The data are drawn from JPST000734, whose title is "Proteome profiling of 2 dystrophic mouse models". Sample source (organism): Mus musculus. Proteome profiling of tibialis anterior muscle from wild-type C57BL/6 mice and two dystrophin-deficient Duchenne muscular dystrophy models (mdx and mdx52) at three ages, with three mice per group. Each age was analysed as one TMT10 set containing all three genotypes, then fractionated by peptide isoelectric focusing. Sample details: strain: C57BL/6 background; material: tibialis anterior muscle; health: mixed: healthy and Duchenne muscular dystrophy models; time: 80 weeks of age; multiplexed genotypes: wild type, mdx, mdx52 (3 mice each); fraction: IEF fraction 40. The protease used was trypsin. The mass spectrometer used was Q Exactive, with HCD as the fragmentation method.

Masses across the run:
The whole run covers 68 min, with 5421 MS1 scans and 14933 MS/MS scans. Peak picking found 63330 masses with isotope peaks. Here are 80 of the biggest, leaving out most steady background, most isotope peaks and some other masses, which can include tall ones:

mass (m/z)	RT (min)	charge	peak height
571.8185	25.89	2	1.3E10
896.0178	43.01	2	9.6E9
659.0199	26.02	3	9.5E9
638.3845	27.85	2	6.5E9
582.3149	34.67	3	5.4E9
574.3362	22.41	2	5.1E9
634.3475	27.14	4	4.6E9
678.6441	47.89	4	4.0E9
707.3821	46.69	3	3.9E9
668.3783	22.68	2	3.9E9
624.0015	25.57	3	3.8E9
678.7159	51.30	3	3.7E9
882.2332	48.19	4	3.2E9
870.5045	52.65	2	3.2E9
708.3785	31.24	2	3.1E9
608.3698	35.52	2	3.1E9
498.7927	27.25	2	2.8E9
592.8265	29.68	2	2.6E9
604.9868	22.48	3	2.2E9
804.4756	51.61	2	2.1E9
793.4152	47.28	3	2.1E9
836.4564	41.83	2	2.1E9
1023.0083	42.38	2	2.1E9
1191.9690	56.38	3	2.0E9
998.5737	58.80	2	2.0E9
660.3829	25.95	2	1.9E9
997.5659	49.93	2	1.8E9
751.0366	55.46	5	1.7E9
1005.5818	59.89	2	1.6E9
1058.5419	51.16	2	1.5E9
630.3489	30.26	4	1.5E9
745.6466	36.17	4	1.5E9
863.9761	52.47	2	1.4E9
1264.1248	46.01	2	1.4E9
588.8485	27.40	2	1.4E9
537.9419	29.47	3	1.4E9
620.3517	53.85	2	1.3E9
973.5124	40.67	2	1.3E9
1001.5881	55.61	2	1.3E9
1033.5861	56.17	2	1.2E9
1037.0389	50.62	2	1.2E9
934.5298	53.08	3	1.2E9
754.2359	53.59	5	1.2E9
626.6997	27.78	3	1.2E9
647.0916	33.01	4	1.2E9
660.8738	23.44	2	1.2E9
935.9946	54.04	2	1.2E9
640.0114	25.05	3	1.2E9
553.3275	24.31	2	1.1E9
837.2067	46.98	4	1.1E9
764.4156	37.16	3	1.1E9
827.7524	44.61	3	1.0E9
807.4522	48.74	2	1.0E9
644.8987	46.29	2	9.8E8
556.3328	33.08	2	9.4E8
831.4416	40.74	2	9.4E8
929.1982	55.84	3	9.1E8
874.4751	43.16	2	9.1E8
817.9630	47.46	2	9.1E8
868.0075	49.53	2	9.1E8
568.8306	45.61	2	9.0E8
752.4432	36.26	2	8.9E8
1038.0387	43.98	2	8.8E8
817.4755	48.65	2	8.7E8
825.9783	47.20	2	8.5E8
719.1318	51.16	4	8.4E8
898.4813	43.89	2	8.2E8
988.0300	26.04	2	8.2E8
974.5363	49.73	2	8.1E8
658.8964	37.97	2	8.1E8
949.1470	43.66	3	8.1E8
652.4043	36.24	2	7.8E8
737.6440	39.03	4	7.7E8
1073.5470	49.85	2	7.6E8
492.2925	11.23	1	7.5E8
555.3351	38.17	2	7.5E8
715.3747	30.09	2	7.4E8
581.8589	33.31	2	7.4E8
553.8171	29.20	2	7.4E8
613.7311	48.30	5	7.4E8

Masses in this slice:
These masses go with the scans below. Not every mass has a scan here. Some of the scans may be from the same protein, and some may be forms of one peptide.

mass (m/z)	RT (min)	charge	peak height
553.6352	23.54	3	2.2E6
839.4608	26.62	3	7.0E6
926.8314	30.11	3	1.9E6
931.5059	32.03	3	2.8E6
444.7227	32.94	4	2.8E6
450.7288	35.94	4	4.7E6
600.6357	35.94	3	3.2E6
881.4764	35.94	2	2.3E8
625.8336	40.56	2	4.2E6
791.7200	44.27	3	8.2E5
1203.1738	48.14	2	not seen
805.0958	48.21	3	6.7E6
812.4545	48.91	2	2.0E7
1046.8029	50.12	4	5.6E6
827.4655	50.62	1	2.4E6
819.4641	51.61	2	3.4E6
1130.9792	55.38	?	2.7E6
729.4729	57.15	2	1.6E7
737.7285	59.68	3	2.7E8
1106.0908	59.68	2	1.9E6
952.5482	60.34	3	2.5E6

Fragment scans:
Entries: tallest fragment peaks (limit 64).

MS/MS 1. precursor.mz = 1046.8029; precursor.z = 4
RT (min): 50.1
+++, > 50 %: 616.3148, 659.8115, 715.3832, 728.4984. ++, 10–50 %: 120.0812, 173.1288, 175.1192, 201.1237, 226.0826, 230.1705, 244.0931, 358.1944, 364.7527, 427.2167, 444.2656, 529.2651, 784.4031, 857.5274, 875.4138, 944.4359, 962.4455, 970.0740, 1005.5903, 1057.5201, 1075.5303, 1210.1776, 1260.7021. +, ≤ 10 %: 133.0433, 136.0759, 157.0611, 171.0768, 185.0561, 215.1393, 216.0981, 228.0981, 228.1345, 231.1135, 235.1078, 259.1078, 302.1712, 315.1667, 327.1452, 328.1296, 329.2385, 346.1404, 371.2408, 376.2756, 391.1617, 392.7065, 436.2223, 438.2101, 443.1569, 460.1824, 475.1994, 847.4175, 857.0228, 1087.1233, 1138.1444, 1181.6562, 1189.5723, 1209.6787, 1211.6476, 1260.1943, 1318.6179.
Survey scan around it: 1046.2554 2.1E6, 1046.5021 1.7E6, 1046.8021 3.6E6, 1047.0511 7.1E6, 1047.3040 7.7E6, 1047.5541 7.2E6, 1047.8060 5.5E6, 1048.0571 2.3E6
Match: (+229.16)-VDGDVC(+57.02)SLNEFSITGSTYAPEGEVLK(+229.16)NDK(+229.16)PVR (near certain)
Protein: Sarcoplasmic/endoplasmic reticulum calcium ATPase 1 (Atp2a1, Q8R429)
Labelled peaks: 120.0812 = immonium F | 133.0433 = immonium C(cam) | 136.0759 = immonium Y | 173.1288 = int SL-CO | 175.1192 = y1 | 201.1237 = int SL | 215.1393 = int IT | 216.0981 = int NE-CO | 226.0826 = int NE-H2O | 228.1345 = int LN | 230.1705 = whole tag | 235.1078 = int FS | 244.0931 = int NE | 302.1712 = int SIT | 315.1667 = int SLN | 329.2385 = b1 | 364.7527 = y4++ | 371.2408 = y3 | 391.1617 = int NEF | 444.2656 = b2 | 475.1994 = int C(+57.02)SLN | 616.3148 = b4 | 715.3832 = b5 | 728.4984 = y4 | 847.4175 = a6 | 857.0228 = y11++ | 857.5274 = y11++ M+1 | 875.4138 = b6 | 944.4359 = b7-H2O | 962.4455 = b7 | 970.0740 = y13++ | 1005.5903 = y14++ | 1057.5201 = b8-H2O | 1075.5303 = b8 | 1087.1233 = y15++ | 1189.5723 = b9 | 1209.6787 = y18++ | 1210.1776 = y18++ M+1 | 1260.1943 = y19++ | 1260.7021 = y19++ M+1 | 1318.6179 = b10

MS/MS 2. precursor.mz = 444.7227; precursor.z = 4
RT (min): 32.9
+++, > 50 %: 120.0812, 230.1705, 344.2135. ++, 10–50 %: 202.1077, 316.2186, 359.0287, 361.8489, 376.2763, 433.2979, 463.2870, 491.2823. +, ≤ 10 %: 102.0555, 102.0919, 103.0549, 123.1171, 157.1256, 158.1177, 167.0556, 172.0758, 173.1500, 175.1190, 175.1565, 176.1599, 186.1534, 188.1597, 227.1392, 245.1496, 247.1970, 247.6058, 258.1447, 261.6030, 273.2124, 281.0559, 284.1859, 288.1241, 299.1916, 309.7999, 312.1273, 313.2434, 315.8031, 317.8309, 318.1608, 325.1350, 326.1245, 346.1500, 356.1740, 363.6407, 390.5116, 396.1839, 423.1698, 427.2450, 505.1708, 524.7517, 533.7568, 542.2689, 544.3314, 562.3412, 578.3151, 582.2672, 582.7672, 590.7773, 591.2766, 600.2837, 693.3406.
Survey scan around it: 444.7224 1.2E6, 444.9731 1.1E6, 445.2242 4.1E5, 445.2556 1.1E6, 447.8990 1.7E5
Match: (+229.16)-NFSDNQLQEGK(+229.16) with a calcium ion in place of two protons (+37.947 Da); the site is not settled (very likely)
Protein: Transgelin-2 (Tagln2, Q9WVA4)
Labelled peaks: 120.0812 = immonium F | 230.1705 = whole tag | 316.2186 = a1 | 344.2135 = b1 | 376.2763 = y1 | 433.2979 = y2 | 463.2870 = a2 | 491.2823 = b2 | 533.7568 = y7-NH3++ | 542.2689 = y7++ | 578.3151 = b3 | 590.7773 = y8-H2O++ | 591.2766 = y8-H2O++ M+1 | 600.2837 = y3 | 693.3406 = b4

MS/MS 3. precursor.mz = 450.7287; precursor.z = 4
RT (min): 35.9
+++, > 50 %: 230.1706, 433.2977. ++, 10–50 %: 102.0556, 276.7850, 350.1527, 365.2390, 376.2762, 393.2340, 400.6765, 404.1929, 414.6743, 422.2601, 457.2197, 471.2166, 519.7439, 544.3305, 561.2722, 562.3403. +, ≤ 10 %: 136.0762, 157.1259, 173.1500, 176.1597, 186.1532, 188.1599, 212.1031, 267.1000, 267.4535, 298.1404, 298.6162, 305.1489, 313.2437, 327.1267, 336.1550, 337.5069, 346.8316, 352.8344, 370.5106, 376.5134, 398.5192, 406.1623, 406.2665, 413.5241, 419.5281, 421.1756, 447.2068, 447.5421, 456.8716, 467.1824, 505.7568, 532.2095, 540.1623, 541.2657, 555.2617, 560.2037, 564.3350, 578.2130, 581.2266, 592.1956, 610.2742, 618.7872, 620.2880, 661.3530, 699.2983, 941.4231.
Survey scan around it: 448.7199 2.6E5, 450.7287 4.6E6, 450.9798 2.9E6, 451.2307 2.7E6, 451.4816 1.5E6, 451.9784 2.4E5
Match: (+229.16)-YGPNELPAEEGK(+229.16), carrying a calcium ion in place of two protons (+37.947 Da) at an undetermined site (very likely)
Protein: Sarcoplasmic/endoplasmic reticulum calcium ATPase 1 (Atp2a1, Q8R429)
Labelled peaks: 102.0556 = immonium E | 136.0762 = immonium Y | 230.1706 = whole tag | 298.1404 = int PAE | 365.2390 = a1 | 376.2762 = y1 | 393.2340 = b1 | 422.2601 = a2 | 433.2977 = y2 | 544.3305 = y3-H2O | 561.2722 = y8-H2O++ | 562.3403 = y3 | 618.7872 = y9-NH3++ | 661.3530 = b4 | 941.4231 = b6

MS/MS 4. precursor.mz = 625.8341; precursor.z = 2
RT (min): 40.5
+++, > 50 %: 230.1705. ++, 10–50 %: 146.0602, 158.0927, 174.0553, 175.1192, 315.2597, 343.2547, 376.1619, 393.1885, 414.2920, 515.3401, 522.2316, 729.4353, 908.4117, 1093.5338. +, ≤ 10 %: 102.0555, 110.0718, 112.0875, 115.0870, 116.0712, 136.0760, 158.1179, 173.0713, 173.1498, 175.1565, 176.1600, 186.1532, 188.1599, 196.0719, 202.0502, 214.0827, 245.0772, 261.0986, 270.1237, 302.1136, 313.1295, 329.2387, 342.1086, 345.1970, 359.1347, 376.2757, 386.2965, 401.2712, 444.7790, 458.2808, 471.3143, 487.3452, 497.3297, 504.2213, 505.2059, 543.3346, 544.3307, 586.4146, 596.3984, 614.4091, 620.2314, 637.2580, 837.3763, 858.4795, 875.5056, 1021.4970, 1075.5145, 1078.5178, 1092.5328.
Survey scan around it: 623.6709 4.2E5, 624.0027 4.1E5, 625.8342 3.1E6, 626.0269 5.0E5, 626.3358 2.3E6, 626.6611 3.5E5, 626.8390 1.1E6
Match: (+229.16)-LATVDEW(+31.99)R (very likely)
Protein: N-acylneuraminate cytidylyltransferase (Cmas, Q99KK2)
Labelled peaks: 102.0555 = immonium E | 112.0875 = immonium R-NH3 | 158.0927 = y1-NH3 | 175.1192 = y1 | 230.1705 = whole tag | 245.0772 = int DE | 315.2597 = a1 | 343.2547 = b1 | 376.1619 = y2-NH3 | 386.2965 = a2 | 393.1885 = y2 | 414.2920 = b2 | 487.3452 = a3 | 497.3297 = b3-H2O | 504.2213 = y3-H2O | 505.2059 = y3-NH3 | 515.3401 = b3 | 522.2316 = y3 | 586.4146 = a4 | 596.3984 = b4-H2O | 614.4091 = b4 | 620.2314 = y4-NH3 | 637.2580 = y4 | 729.4353 = b5 | 837.3763 = y6 | 858.4795 = b6 | 908.4117 = y7

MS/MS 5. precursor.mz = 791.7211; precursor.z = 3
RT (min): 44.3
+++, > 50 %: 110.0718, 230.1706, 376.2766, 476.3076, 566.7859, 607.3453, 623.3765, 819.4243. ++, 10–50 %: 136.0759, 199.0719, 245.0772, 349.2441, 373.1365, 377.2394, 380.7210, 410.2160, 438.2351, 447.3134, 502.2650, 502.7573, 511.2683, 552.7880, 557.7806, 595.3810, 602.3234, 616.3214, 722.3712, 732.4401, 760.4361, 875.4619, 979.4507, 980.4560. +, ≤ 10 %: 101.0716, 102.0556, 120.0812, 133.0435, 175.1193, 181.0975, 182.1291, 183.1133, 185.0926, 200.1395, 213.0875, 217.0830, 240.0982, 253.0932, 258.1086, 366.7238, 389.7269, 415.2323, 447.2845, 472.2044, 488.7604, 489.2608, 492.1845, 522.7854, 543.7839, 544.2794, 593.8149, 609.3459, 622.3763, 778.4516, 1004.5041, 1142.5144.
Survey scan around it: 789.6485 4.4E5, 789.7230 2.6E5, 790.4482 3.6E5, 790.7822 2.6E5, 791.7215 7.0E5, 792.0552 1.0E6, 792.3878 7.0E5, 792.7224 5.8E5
Match: (+229.16)-FVFHN(+0.98)EQVYC(+57.02)PDC(+57.02)AK(+229.16) (near certain)
Protein: Four and a half LIM domains protein 1 (Fhl1, P97447)
Labelled peaks: 101.0716 = immonium Q | 102.0556 = immonium E | 110.0718 = immonium H | 120.0812 = immonium F | 133.0435 = immonium C(cam) | 136.0759 = immonium Y | 185.0926 = int PD-CO | 213.0875 = int PD | 217.0830 = int N(+0.98)E-CO | 230.1706 = whole tag | 240.0982 = int EQ-H2O | 245.0772 = int N(+0.98)E | 253.0932 = int HN(+0.98) | 258.1086 = int EQ | 349.2441 = a1 | 373.1365 = int N(+0.98)EQ | 376.2766 = y1 | 377.2394 = b1 | 380.7210 = b4++ | 410.2160 = y5++ | 438.2351 = b5++ | 447.3134 = y2 | 472.2044 = int N(+0.98)EQV | 476.3076 = b2 | 502.7573 = b6++ | 557.7806 = b7-H2O++ | 566.7859 = b7++ | 595.3810 = a3 | 607.3453 = y3 | 616.3214 = b8++ | 623.3765 = b3 | 722.3712 = y4 | 732.4401 = a4 | 760.4361 = b4 | 819.4243 = y5 | 875.4619 = b5 | 979.4507 = y6 | 980.4560 = y6 M+1 | 1004.5041 = b6 | 1142.5144 = y7

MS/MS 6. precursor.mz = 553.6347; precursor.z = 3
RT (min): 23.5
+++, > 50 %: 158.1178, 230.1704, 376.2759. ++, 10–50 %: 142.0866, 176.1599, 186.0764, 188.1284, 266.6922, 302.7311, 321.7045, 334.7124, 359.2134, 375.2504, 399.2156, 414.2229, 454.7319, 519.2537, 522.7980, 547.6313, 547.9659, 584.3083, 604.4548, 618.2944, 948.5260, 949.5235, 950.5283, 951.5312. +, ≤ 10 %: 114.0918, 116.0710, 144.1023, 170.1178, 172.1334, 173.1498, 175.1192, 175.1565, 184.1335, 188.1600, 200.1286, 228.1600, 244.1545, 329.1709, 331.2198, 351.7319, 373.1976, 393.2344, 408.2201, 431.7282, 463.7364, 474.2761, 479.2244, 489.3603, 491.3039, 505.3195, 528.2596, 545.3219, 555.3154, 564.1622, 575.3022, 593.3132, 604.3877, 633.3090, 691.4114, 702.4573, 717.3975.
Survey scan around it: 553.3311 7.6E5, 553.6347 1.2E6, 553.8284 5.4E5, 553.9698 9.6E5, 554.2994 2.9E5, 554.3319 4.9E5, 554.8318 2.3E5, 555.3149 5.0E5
Match: (+229.16)-K(+229.16)DGEEIDK(+229.16) with a calcium ion in place of two protons (+37.947 Da) (unlocalised) (very likely)
Protein: Myosin-binding protein C, slow-type (Mybpc1, Q6P6L5)
Labelled peaks: 230.1704 = whole tag | 351.7319 = b2++ | 376.2759 = y1 | 454.7319 = b4-H2O++ | 463.7364 = b4++ | 474.2761 = y2-NH3 | 479.2244 = y6++ | 491.3039 = y2 | 519.2537 = b5-H2O++ | 528.2596 = b5++ | 547.6313 = prec-H2O+++ | 547.9659 = prec-H2O+++ M+1 | 604.3877 = y3 | 633.3090 = b7-H2O++ | 702.4573 = b2

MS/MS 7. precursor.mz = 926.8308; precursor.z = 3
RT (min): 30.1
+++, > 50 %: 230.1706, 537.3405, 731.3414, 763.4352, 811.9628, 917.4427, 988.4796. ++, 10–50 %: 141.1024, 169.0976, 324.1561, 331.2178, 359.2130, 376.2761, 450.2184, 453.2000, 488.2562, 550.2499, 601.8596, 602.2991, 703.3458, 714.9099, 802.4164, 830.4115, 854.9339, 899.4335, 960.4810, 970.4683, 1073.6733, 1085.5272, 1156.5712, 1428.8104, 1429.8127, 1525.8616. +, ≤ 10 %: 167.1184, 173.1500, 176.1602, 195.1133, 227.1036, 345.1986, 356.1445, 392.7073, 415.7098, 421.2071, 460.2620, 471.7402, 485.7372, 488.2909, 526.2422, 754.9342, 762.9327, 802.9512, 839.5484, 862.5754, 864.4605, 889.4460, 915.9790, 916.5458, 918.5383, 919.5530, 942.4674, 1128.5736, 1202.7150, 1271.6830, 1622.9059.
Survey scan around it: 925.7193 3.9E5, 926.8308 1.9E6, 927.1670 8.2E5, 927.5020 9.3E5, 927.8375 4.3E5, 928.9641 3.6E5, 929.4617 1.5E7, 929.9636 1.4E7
Match: (+229.16)-EENEVSAPAPPPEEPNK(+229.16)EK(+229.16) (near certain)
Protein: Myosin-binding protein C, slow-type (Mybpc1, Q6P6L5)
Labelled peaks: 141.1024 = int AP-CO | 167.1184 = int PP-CO | 169.0976 = int AP | 195.1133 = int PP | 227.1036 = int PE | 230.1706 = whole tag | 324.1561 = int PPE | 331.2178 = a1 | 356.1445 = int PEE | 359.2130 = b1 | 376.2761 = y1 | 421.2071 = int PPPE | 453.2000 = int PPEE | 460.2620 = a2 | 488.2562 = b2 | 488.2909 = y2-NH3 | 537.3405 = y5++ | 550.2499 = int PPPEE | 601.8596 = y6++ | 602.2991 = b3 | 703.3458 = a4 | 714.9099 = y8++ | 731.3414 = b4 | 763.4352 = y9++ | 802.4164 = a5 | 802.9512 = y10-H2O++ | 811.9628 = y10++ | 830.4115 = b5 | 862.5754 = y3 | 889.4460 = a6 | 899.4335 = b6-H2O | 917.4427 = b6 | 960.4810 = a7 | 970.4683 = b7-H2O | 988.4796 = b7 | 1073.6733 = y5 | 1085.5272 = b8 | 1128.5736 = b17-H2O++ | 1156.5712 = b9 | 1202.7150 = y6 | 1428.8104 = y8 | 1429.8127 = y8 M+1 | 1525.8616 = y9 | 1622.9059 = y10

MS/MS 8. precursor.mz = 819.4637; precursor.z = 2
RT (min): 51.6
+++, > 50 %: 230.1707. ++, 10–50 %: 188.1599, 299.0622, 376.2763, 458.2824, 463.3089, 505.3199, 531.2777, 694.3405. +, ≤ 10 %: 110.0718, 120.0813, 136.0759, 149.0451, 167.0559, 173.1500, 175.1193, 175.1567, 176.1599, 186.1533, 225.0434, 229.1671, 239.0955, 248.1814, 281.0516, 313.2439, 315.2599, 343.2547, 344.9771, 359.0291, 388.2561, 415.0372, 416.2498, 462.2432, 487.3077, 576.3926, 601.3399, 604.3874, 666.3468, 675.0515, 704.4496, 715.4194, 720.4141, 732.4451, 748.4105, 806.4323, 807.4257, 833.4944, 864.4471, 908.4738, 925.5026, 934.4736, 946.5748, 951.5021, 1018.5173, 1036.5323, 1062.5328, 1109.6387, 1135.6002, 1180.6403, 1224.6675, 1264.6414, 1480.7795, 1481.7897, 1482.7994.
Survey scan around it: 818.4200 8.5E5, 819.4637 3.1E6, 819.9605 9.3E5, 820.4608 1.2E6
Match: (+229.16)-LDE(+14.02)FGEQLSK(+229.16) (very likely)
Protein: Sarcoplasmic/endoplasmic reticulum calcium ATPase 1 (Atp2a1, Q8R429) (or a close relative)
Labelled peaks: 120.0813 = immonium F | 230.1707 = whole tag | 315.2599 = a1 | 343.2547 = b1 | 376.2763 = y1 | 458.2824 = b2 | 463.3089 = y2 | 576.3926 = y3 | 601.3399 = b3 | 704.4496 = y4 | 720.4141 = a4 | 748.4105 = b4 | 833.4944 = y5 | 934.4736 = b6 | 1062.5328 = b7 | 1180.6403 = y8

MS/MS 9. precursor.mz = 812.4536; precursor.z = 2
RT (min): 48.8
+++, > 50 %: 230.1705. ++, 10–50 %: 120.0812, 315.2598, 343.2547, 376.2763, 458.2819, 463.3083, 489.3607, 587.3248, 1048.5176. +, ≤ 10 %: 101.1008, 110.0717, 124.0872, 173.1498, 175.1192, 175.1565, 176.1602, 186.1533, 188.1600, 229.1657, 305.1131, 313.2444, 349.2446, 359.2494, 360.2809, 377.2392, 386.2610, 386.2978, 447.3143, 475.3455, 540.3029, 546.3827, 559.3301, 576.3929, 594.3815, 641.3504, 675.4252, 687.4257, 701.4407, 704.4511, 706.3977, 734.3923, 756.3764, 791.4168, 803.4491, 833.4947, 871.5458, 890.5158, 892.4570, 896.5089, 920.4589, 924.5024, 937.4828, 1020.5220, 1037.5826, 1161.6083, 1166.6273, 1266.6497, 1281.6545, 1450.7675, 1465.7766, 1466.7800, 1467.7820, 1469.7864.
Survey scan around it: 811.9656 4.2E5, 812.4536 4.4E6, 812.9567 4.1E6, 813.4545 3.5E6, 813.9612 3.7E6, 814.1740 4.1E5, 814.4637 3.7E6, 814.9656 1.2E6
Relative to scan 8, the neutral mass is about 14.02 Da lighter. The peaks in common include that scan's b1, b2, y1, y2, y3, y4 and y5. Shifted by that mass: that scan's b3 to 587.3248, b4 to 734.3923, b6 to 920.4589, b7 to 1048.5176, y8 to 1166.6273.
Match: (+229.16)-LDEFGEQLSK(+229.16) (near certain)
Protein: Sarcoplasmic/endoplasmic reticulum calcium ATPase 1 (Atp2a1, Q8R429) (or a close relative)
Labelled peaks: 120.0812 = immonium F | 230.1705 = whole tag | 315.2598 = a1 | 343.2547 = b1 | 359.2494 = y1-NH3 | 376.2763 = y1 | 458.2819 = b2 | 463.3083 = y2 | 559.3301 = a3 | 576.3929 = y3 | 587.3248 = b3 | 687.4257 = y4-NH3 | 704.4511 = y4 | 706.3977 = a4 | 734.3923 = b4 | 791.4168 = b5 | 803.4491 = prec-H2O++ | 833.4947 = y5 | 890.5158 = y6 | 892.4570 = a6 | 920.4589 = b6 | 1020.5220 = a7 | 1037.5826 = y7 | 1048.5176 = b7 | 1161.6083 = b8 | 1166.6273 = y8 | 1281.6545 = y9

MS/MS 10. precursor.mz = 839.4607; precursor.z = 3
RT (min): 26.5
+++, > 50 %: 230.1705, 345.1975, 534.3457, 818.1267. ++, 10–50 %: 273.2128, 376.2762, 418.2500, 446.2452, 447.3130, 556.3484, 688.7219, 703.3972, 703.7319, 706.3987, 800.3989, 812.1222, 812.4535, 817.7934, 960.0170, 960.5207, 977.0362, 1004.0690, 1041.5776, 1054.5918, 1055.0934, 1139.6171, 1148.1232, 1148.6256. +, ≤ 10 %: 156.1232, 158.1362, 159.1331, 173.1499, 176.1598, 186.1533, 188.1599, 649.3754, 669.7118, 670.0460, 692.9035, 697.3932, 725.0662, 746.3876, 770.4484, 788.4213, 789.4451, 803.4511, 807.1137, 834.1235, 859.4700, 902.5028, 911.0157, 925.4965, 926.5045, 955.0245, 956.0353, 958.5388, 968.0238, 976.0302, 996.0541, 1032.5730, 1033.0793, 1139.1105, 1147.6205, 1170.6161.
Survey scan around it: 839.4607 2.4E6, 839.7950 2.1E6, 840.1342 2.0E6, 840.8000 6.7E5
Match: (+229.16)-DTPPK(+229.16)REEM(+15.99)VLD(-18.01)DSAK(+229.16) (very likely)
Protein: Sarcoplasmic/endoplasmic reticulum calcium ATPase 1 (Atp2a1, Q8R429)
Labelled peaks: 230.1705 = whole tag | 345.1975 = b1 | 376.2762 = y1 | 418.2500 = a2 | 446.2452 = b2 | 447.3130 = y2 | 534.3457 = y3 | 649.3754 = y4 | 697.3932 = b8-H2O++ | 706.3987 = b8++ | 746.3876 = y5 | 818.1267 = prec-CH4SO+++ | 859.4700 = y6 | 925.4965 = b12-H2O++ | 958.5388 = y7 | 1041.5776 = y8-CH4SO | 1170.6161 = y9-CH4SO

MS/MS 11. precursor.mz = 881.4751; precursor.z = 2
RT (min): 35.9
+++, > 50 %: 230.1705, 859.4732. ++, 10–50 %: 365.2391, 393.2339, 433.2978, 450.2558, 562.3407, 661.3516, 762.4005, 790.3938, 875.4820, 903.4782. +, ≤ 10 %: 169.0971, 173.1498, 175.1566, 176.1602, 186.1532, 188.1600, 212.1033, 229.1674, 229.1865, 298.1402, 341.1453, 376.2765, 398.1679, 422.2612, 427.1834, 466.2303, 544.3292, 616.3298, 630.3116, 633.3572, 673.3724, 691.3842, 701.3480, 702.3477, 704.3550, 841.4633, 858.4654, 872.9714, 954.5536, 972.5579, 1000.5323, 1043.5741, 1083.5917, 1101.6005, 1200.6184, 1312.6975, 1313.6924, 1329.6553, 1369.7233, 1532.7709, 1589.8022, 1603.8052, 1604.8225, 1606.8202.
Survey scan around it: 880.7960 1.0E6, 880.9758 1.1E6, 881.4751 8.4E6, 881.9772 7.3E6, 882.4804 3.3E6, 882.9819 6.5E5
Against scan 3, this peptide measures about 37.95 Da lighter. The peaks in common include that scan's b1, b4, y1, y2 and y3. Moved by the same mass: that scan's b6 to 903.4782.
Match: (+229.16)-YGPNELPAEEGK(+229.16) (near certain)
Protein: Sarcoplasmic/endoplasmic reticulum calcium ATPase 1 (Atp2a1, Q8R429)
Labelled peaks: 169.0971 = int PA | 212.1033 = int PN | 230.1705 = whole tag | 298.1402 = int PAE | 341.1453 = int PNE | 365.2391 = a1 | 376.2765 = y1 | 393.2339 = b1 | 398.1679 = int GPNE | 422.2612 = a2 | 427.1834 = int PAEE | 433.2978 = y2 | 450.2558 = b2 | 544.3292 = y3-H2O | 562.3407 = y3 | 633.3572 = a4 | 661.3516 = b4 | 673.3724 = y4-H2O | 691.3842 = y4 | 762.4005 = a5 | 790.3938 = b5 | 841.4633 = y6-H2O | 859.4732 = y6 | 872.9714 = prec-NH3++ | 875.4820 = a6 | 903.4782 = b6 | 954.5536 = y7-H2O | 972.5579 = y7 | 1000.5323 = b7 | 1083.5917 = y8-H2O | 1101.6005 = y8 | 1200.6184 = b9 | 1312.6975 = y10 | 1329.6553 = b10 | 1369.7233 = y11

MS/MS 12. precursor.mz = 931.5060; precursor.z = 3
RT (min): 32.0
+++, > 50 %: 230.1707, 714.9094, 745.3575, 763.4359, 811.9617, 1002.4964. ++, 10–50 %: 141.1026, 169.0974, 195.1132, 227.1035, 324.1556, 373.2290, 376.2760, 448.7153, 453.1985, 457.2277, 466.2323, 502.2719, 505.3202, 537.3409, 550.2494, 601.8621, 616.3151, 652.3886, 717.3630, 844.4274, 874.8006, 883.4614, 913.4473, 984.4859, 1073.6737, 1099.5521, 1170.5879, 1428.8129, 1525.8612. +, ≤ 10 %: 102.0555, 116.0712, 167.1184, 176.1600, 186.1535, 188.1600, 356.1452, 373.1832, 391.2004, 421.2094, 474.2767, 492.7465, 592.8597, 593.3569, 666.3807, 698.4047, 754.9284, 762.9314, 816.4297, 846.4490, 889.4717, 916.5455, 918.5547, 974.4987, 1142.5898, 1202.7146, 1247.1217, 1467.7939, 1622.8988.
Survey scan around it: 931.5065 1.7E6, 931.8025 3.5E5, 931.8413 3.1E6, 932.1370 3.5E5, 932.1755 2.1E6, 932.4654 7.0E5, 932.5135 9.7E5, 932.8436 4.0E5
Against scan 7, the neutral mass is about 14.03 Da heavier. Recurring here: that scan's y5++, y6, y6++, y8, y8++, y9, y9++ and y10++. Shifted by that mass: scan 7's b1 to 373.2290, b2 to 502.2719, b3 to 616.3151, b4 to 745.3575, b5 to 844.4274.
Match: (+229.16)-E(+14.02)ENEVSAPAPPPEEPNK(+229.16)EK(+229.16) (very likely)
Protein: Myosin-binding protein C, slow-type (Mybpc1, Q6P6L5)
Labelled peaks: 102.0555 = immonium E | 141.1026 = int AP-CO | 167.1184 = int PP-CO | 169.0974 = int AP | 195.1132 = int PP | 227.1035 = int PE | 230.1707 = whole tag | 324.1556 = int PPE | 356.1452 = int PEE | 373.2290 = b1 | 376.2760 = y1 | 421.2094 = int PPPE | 453.1985 = int PPEE | 474.2767 = a2 | 502.2719 = b2 | 505.3202 = y2 | 537.3409 = y5++ | 550.2494 = int PPPEE | 592.8597 = y6-H2O++ | 593.3569 = y6-H2O++ M+1 | 601.8621 = y6++ | 616.3151 = b3 | 666.3807 = y7++ | 698.4047 = int EPNK(+229.16) | 714.9094 = y8++ | 717.3630 = a4 | 745.3575 = b4 | 754.9284 = y9-NH3++ | 763.4359 = y9++ | 811.9617 = y10++ | 816.4297 = a5 | 844.4274 = b5 | 913.4473 = b6-H2O | 974.4987 = a7 | 984.4859 = b7-H2O | 1002.4964 = b7 | 1073.6737 = y5 | 1099.5521 = b8 | 1142.5898 = a9 | 1170.5879 = b9 | 1202.7146 = y6 | 1428.8129 = y8 | 1525.8612 = y9

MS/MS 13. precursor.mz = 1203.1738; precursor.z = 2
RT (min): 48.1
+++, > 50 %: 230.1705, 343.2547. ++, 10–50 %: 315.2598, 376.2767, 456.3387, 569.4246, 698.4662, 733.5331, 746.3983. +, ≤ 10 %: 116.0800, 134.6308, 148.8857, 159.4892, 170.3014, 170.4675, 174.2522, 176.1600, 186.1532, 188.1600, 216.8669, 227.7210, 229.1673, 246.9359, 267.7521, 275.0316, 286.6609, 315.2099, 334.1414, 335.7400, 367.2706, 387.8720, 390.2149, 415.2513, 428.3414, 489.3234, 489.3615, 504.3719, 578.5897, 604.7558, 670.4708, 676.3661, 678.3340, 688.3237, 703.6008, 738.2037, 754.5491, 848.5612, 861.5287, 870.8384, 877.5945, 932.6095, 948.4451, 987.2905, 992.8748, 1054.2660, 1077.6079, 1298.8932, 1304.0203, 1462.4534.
Match: (+229.16)-LLLEYTDTSYEDK(+229.16)K(+229.16) (near certain)
Protein: Glutathione S-transferase Mu 2 (Gstm2, P15626)
Labelled peaks: 230.1705 = whole tag | 315.2598 = a1 | 343.2547 = b1 | 376.2767 = y1 | 428.3414 = a2 | 456.3387 = b2 | 569.4246 = b3 | 670.4708 = a4 | 698.4662 = b4 | 733.5331 = y2 | 848.5612 = y3 | 861.5287 = b5 | 1077.6079 = b7

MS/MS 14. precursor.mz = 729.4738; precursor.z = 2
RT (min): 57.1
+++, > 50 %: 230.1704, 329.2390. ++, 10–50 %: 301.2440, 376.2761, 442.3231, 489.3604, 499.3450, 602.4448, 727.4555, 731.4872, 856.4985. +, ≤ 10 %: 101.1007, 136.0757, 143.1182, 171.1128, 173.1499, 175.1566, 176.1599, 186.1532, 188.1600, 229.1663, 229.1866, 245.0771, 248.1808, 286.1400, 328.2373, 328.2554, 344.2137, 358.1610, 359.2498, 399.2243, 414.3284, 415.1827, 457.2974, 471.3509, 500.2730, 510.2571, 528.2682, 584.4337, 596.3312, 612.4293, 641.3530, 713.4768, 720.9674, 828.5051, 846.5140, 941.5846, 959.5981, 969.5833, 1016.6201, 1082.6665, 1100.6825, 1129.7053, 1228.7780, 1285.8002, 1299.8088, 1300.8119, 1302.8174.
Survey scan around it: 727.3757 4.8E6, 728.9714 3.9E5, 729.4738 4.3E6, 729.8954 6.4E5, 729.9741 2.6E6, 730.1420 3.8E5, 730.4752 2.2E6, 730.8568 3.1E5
Match: (+229.16)-VIGLDELLK(+229.16) (near certain)
Protein: Sarcoplasmic/endoplasmic reticulum calcium ATPase 1 (Atp2a1, Q8R429)
Labelled peaks: 143.1182 = int IG-CO | 171.1128 = int IG | 230.1704 = whole tag | 245.0771 = int DE | 286.1400 = int GLD | 301.2440 = a1 | 329.2390 = b1 | 358.1610 = int LDE | 359.2498 = y1-NH3 | 376.2761 = y1 | 399.2243 = int IGLD | 414.3284 = a2 | 415.1827 = int GLDE | 442.3231 = b2 | 471.3509 = a3 | 489.3604 = y2 | 499.3450 = b3 | 584.4337 = y3-H2O | 602.4448 = y3 | 612.4293 = b4 | 713.4768 = y4-H2O | 727.4555 = b5 | 731.4872 = y4 | 828.5051 = y5-H2O | 846.5140 = y5 | 856.4985 = b6 | 941.5846 = y6-H2O | 959.5981 = y6 | 969.5833 = b7 | 1016.6201 = y7 | 1082.6665 = b8 | 1129.7053 = y8

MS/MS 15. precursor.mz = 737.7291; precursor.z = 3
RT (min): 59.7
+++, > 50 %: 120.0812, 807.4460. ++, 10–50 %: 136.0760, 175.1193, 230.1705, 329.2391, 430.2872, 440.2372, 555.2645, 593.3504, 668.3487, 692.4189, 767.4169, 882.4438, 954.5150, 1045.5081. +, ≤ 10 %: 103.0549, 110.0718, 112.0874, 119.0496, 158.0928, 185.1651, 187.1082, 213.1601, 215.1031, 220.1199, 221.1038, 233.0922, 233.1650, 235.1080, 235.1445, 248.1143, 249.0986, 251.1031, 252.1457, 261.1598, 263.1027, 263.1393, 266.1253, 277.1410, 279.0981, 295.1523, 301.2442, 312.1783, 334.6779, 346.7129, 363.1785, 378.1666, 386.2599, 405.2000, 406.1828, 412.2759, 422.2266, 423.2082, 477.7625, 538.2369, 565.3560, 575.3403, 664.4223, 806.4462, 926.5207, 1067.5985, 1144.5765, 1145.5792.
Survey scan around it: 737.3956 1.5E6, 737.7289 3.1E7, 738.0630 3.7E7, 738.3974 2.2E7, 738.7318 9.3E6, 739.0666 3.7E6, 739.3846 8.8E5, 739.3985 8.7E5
Match: (+229.16)-VTYVDFLVYDVLDQHR (near certain)
Protein: Glutathione S-transferase Mu 2 (Gstm2, P15626)
Labelled peaks: 110.0718 = immonium H | 112.0874 = immonium R-NH3 | 120.0812 = immonium F | 136.0760 = immonium Y | 158.0928 = y1-NH3 | 175.1193 = y1 | 185.1651 = int LV-CO | 187.1082 = int VD-CO | 213.1601 = int LV | 215.1031 = int VD | 230.1705 = whole tag | 233.1650 = int FL-CO | 235.1080 = int DF-CO | 235.1445 = int YV-CO | 251.1031 = int YD-CO | 261.1598 = int FL | 263.1027 = int DF | 263.1393 = int YV | 266.1253 = int QH | 279.0981 = int YD | 295.1523 = y2-NH3 | 301.2442 = a1 | 312.1783 = y2 | 329.2391 = b1 | 334.6779 = y5++ | 378.1666 = int YVD | 412.2759 = b2-H2O | 422.2266 = y3-H2O | 423.2082 = y3-NH3 | 430.2872 = b2 | 440.2372 = y3 | 538.2369 = y4-NH3 | 555.2645 = y4 | 565.3560 = a3 | 575.3403 = b3-H2O | 593.3504 = b3 | 664.4223 = a4 | 668.3487 = y5 | 692.4189 = b4 | 767.4169 = y6 | 807.4460 = b5 | 882.4438 = y7 | 926.5207 = a6 | 954.5150 = b6 | 1045.5081 = y8 | 1067.5985 = b7 | 1144.5765 = y9 | 1145.5792 = y9 M+1

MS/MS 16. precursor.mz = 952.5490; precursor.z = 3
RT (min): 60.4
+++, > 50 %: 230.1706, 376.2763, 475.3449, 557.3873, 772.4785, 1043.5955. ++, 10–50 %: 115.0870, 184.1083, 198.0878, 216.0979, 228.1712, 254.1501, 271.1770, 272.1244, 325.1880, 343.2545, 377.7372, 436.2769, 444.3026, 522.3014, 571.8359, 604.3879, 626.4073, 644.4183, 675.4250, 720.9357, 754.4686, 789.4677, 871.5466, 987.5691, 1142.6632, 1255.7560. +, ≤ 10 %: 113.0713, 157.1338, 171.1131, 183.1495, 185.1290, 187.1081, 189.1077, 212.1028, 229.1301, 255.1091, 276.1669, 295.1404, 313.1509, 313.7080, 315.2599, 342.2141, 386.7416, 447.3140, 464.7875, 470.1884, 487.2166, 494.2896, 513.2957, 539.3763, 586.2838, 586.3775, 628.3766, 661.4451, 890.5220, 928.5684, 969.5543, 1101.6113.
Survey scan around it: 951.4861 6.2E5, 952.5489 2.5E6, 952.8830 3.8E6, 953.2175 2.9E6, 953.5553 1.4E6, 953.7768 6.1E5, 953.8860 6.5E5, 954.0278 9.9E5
Match: (+229.16)-ITLSQVGDVLRALGTN(+0.98)PTNAEVK(+229.16) (toss-up); alternatively (+229.16)-ITLSQVGDVLRALGTNPTNAEVK(+229.16) via the M+1 peak (long shot)
Either deamidation, or the instrument picked a heavier isotope.
Protein: Myosin light chain 1/3, skeletal muscle isoform (Myl1, P05977)
Labelled peaks (first sequence): 157.1338 = int AL-CO | 171.1131 = int LG | 185.1290 = int AL | 198.0878 = int SQ-H2O | 216.0979 = int SQ | 230.1706 = whole tag | 272.1244 = int VGD | 295.1404 = int PTN-H2O | 313.1509 = int PTN | 315.2599 = a1 | 343.2545 = b1 | 376.2763 = y1 | 444.3026 = b2 | 475.3449 = y2 | 494.2896 = y7++ | 539.3763 = b3-H2O | 557.3873 = b3 | 586.3775 = y3-H2O | 604.3879 = y3 | 626.4073 = b4-H2O | 644.4183 = b4 | 675.4250 = y4 | 754.4686 = b5-H2O | 772.4785 = b5 | 789.4677 = y5 | 871.5466 = b6 | 890.5220 = y6 | 928.5684 = b7 | 969.5543 = y7-H2O | 987.5691 = y7 | 1043.5955 = b8 | 1142.6632 = b9 | 1255.7560 = b10

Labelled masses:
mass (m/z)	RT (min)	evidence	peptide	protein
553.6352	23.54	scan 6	(+229.16)-K(+229.16)DGEEIDK(+229.16) with a calcium ion in place of two protons (+37.947 Da) (unlocalised)	Mybpc1
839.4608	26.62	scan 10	(+229.16)-DTPPK(+229.16)REEM(+15.99)VLD(-18.01)DSAK(+229.16)	Atp2a1
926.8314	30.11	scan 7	(+229.16)-EENEVSAPAPPPEEPNK(+229.16)EK(+229.16)	Mybpc1
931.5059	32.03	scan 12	(+229.16)-E(+14.02)ENEVSAPAPPPEEPNK(+229.16)EK(+229.16)	Mybpc1
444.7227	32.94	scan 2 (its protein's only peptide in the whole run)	(+229.16)-NFSDNQLQEGK(+229.16) with a calcium ion in place of two protons (+37.947 Da); the site is not settled	Tagln2 (rests on one peptide)
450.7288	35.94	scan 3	(+229.16)-YGPNELPAEEGK(+229.16) with a calcium ion in place of two protons (+37.947 Da) (unlocalised)	Atp2a1
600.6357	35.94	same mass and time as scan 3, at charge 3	(+229.16)-YGPNELPAEEGK(+229.16) plus a calcium ion in place of two protons (+37.947 Da), site not determined	Atp2a1
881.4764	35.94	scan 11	(+229.16)-YGPNELPAEEGK(+229.16)	Atp2a1
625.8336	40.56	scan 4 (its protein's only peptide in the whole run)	(+229.16)-LATVDEW(+31.99)R	Cmas (rests on one peptide)
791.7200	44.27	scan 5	(+229.16)-FVFHN(+0.98)EQVYC(+57.02)PDC(+57.02)AK(+229.16)	Fhl1
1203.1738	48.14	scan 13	(+229.16)-LLLEYTDTSYEDK(+229.16)K(+229.16)	Gstm2
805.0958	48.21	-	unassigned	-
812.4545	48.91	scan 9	(+229.16)-LDEFGEQLSK(+229.16)	Atp2a1 (or a close relative)
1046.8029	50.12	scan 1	(+229.16)-VDGDVC(+57.02)SLNEFSITGSTYAPEGEVLK(+229.16)NDK(+229.16)PVR	Atp2a1
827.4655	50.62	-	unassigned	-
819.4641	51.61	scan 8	(+229.16)-LDE(+14.02)FGEQLSK(+229.16)	Atp2a1 (or a close relative)
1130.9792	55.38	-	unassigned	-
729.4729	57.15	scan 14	(+229.16)-VIGLDELLK(+229.16)	Atp2a1
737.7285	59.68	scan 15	(+229.16)-VTYVDFLVYDVLDQHR	Gstm2
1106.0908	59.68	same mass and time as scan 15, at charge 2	(+229.16)-VTYVDFLVYDVLDQHR	Gstm2
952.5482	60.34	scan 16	(+229.16)-ITLSQVGDVLRALGTN(+0.98)PTNAEVK(+229.16) (uncertain)	Myl1

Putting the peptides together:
- Scans 1, 3, 8, 9, 10, 11 and 14: 5 peptides of Sarcoplasmic/endoplasmic reticulum calcium ATPase 1 (Atp2a1, Q8R429). These scans cover residues 36-47, 253-262, 372-403, 568-583 and 977-985 of its 994 residues. 1 of the peptides could also come from a close relative.
- Scans 6, 7 and 12: 2 peptides of Myosin-binding protein C, slow-type (Mybpc1, Q6P6L5). These scans cover residues 8-26 and 858-865 of its 1124 residues.
- Scans 13 and 15: 2 peptides of Glutathione S-transferase Mu 2 (Gstm2, P15626). These scans cover residues 19-32 and 153-168 of its 218 residues.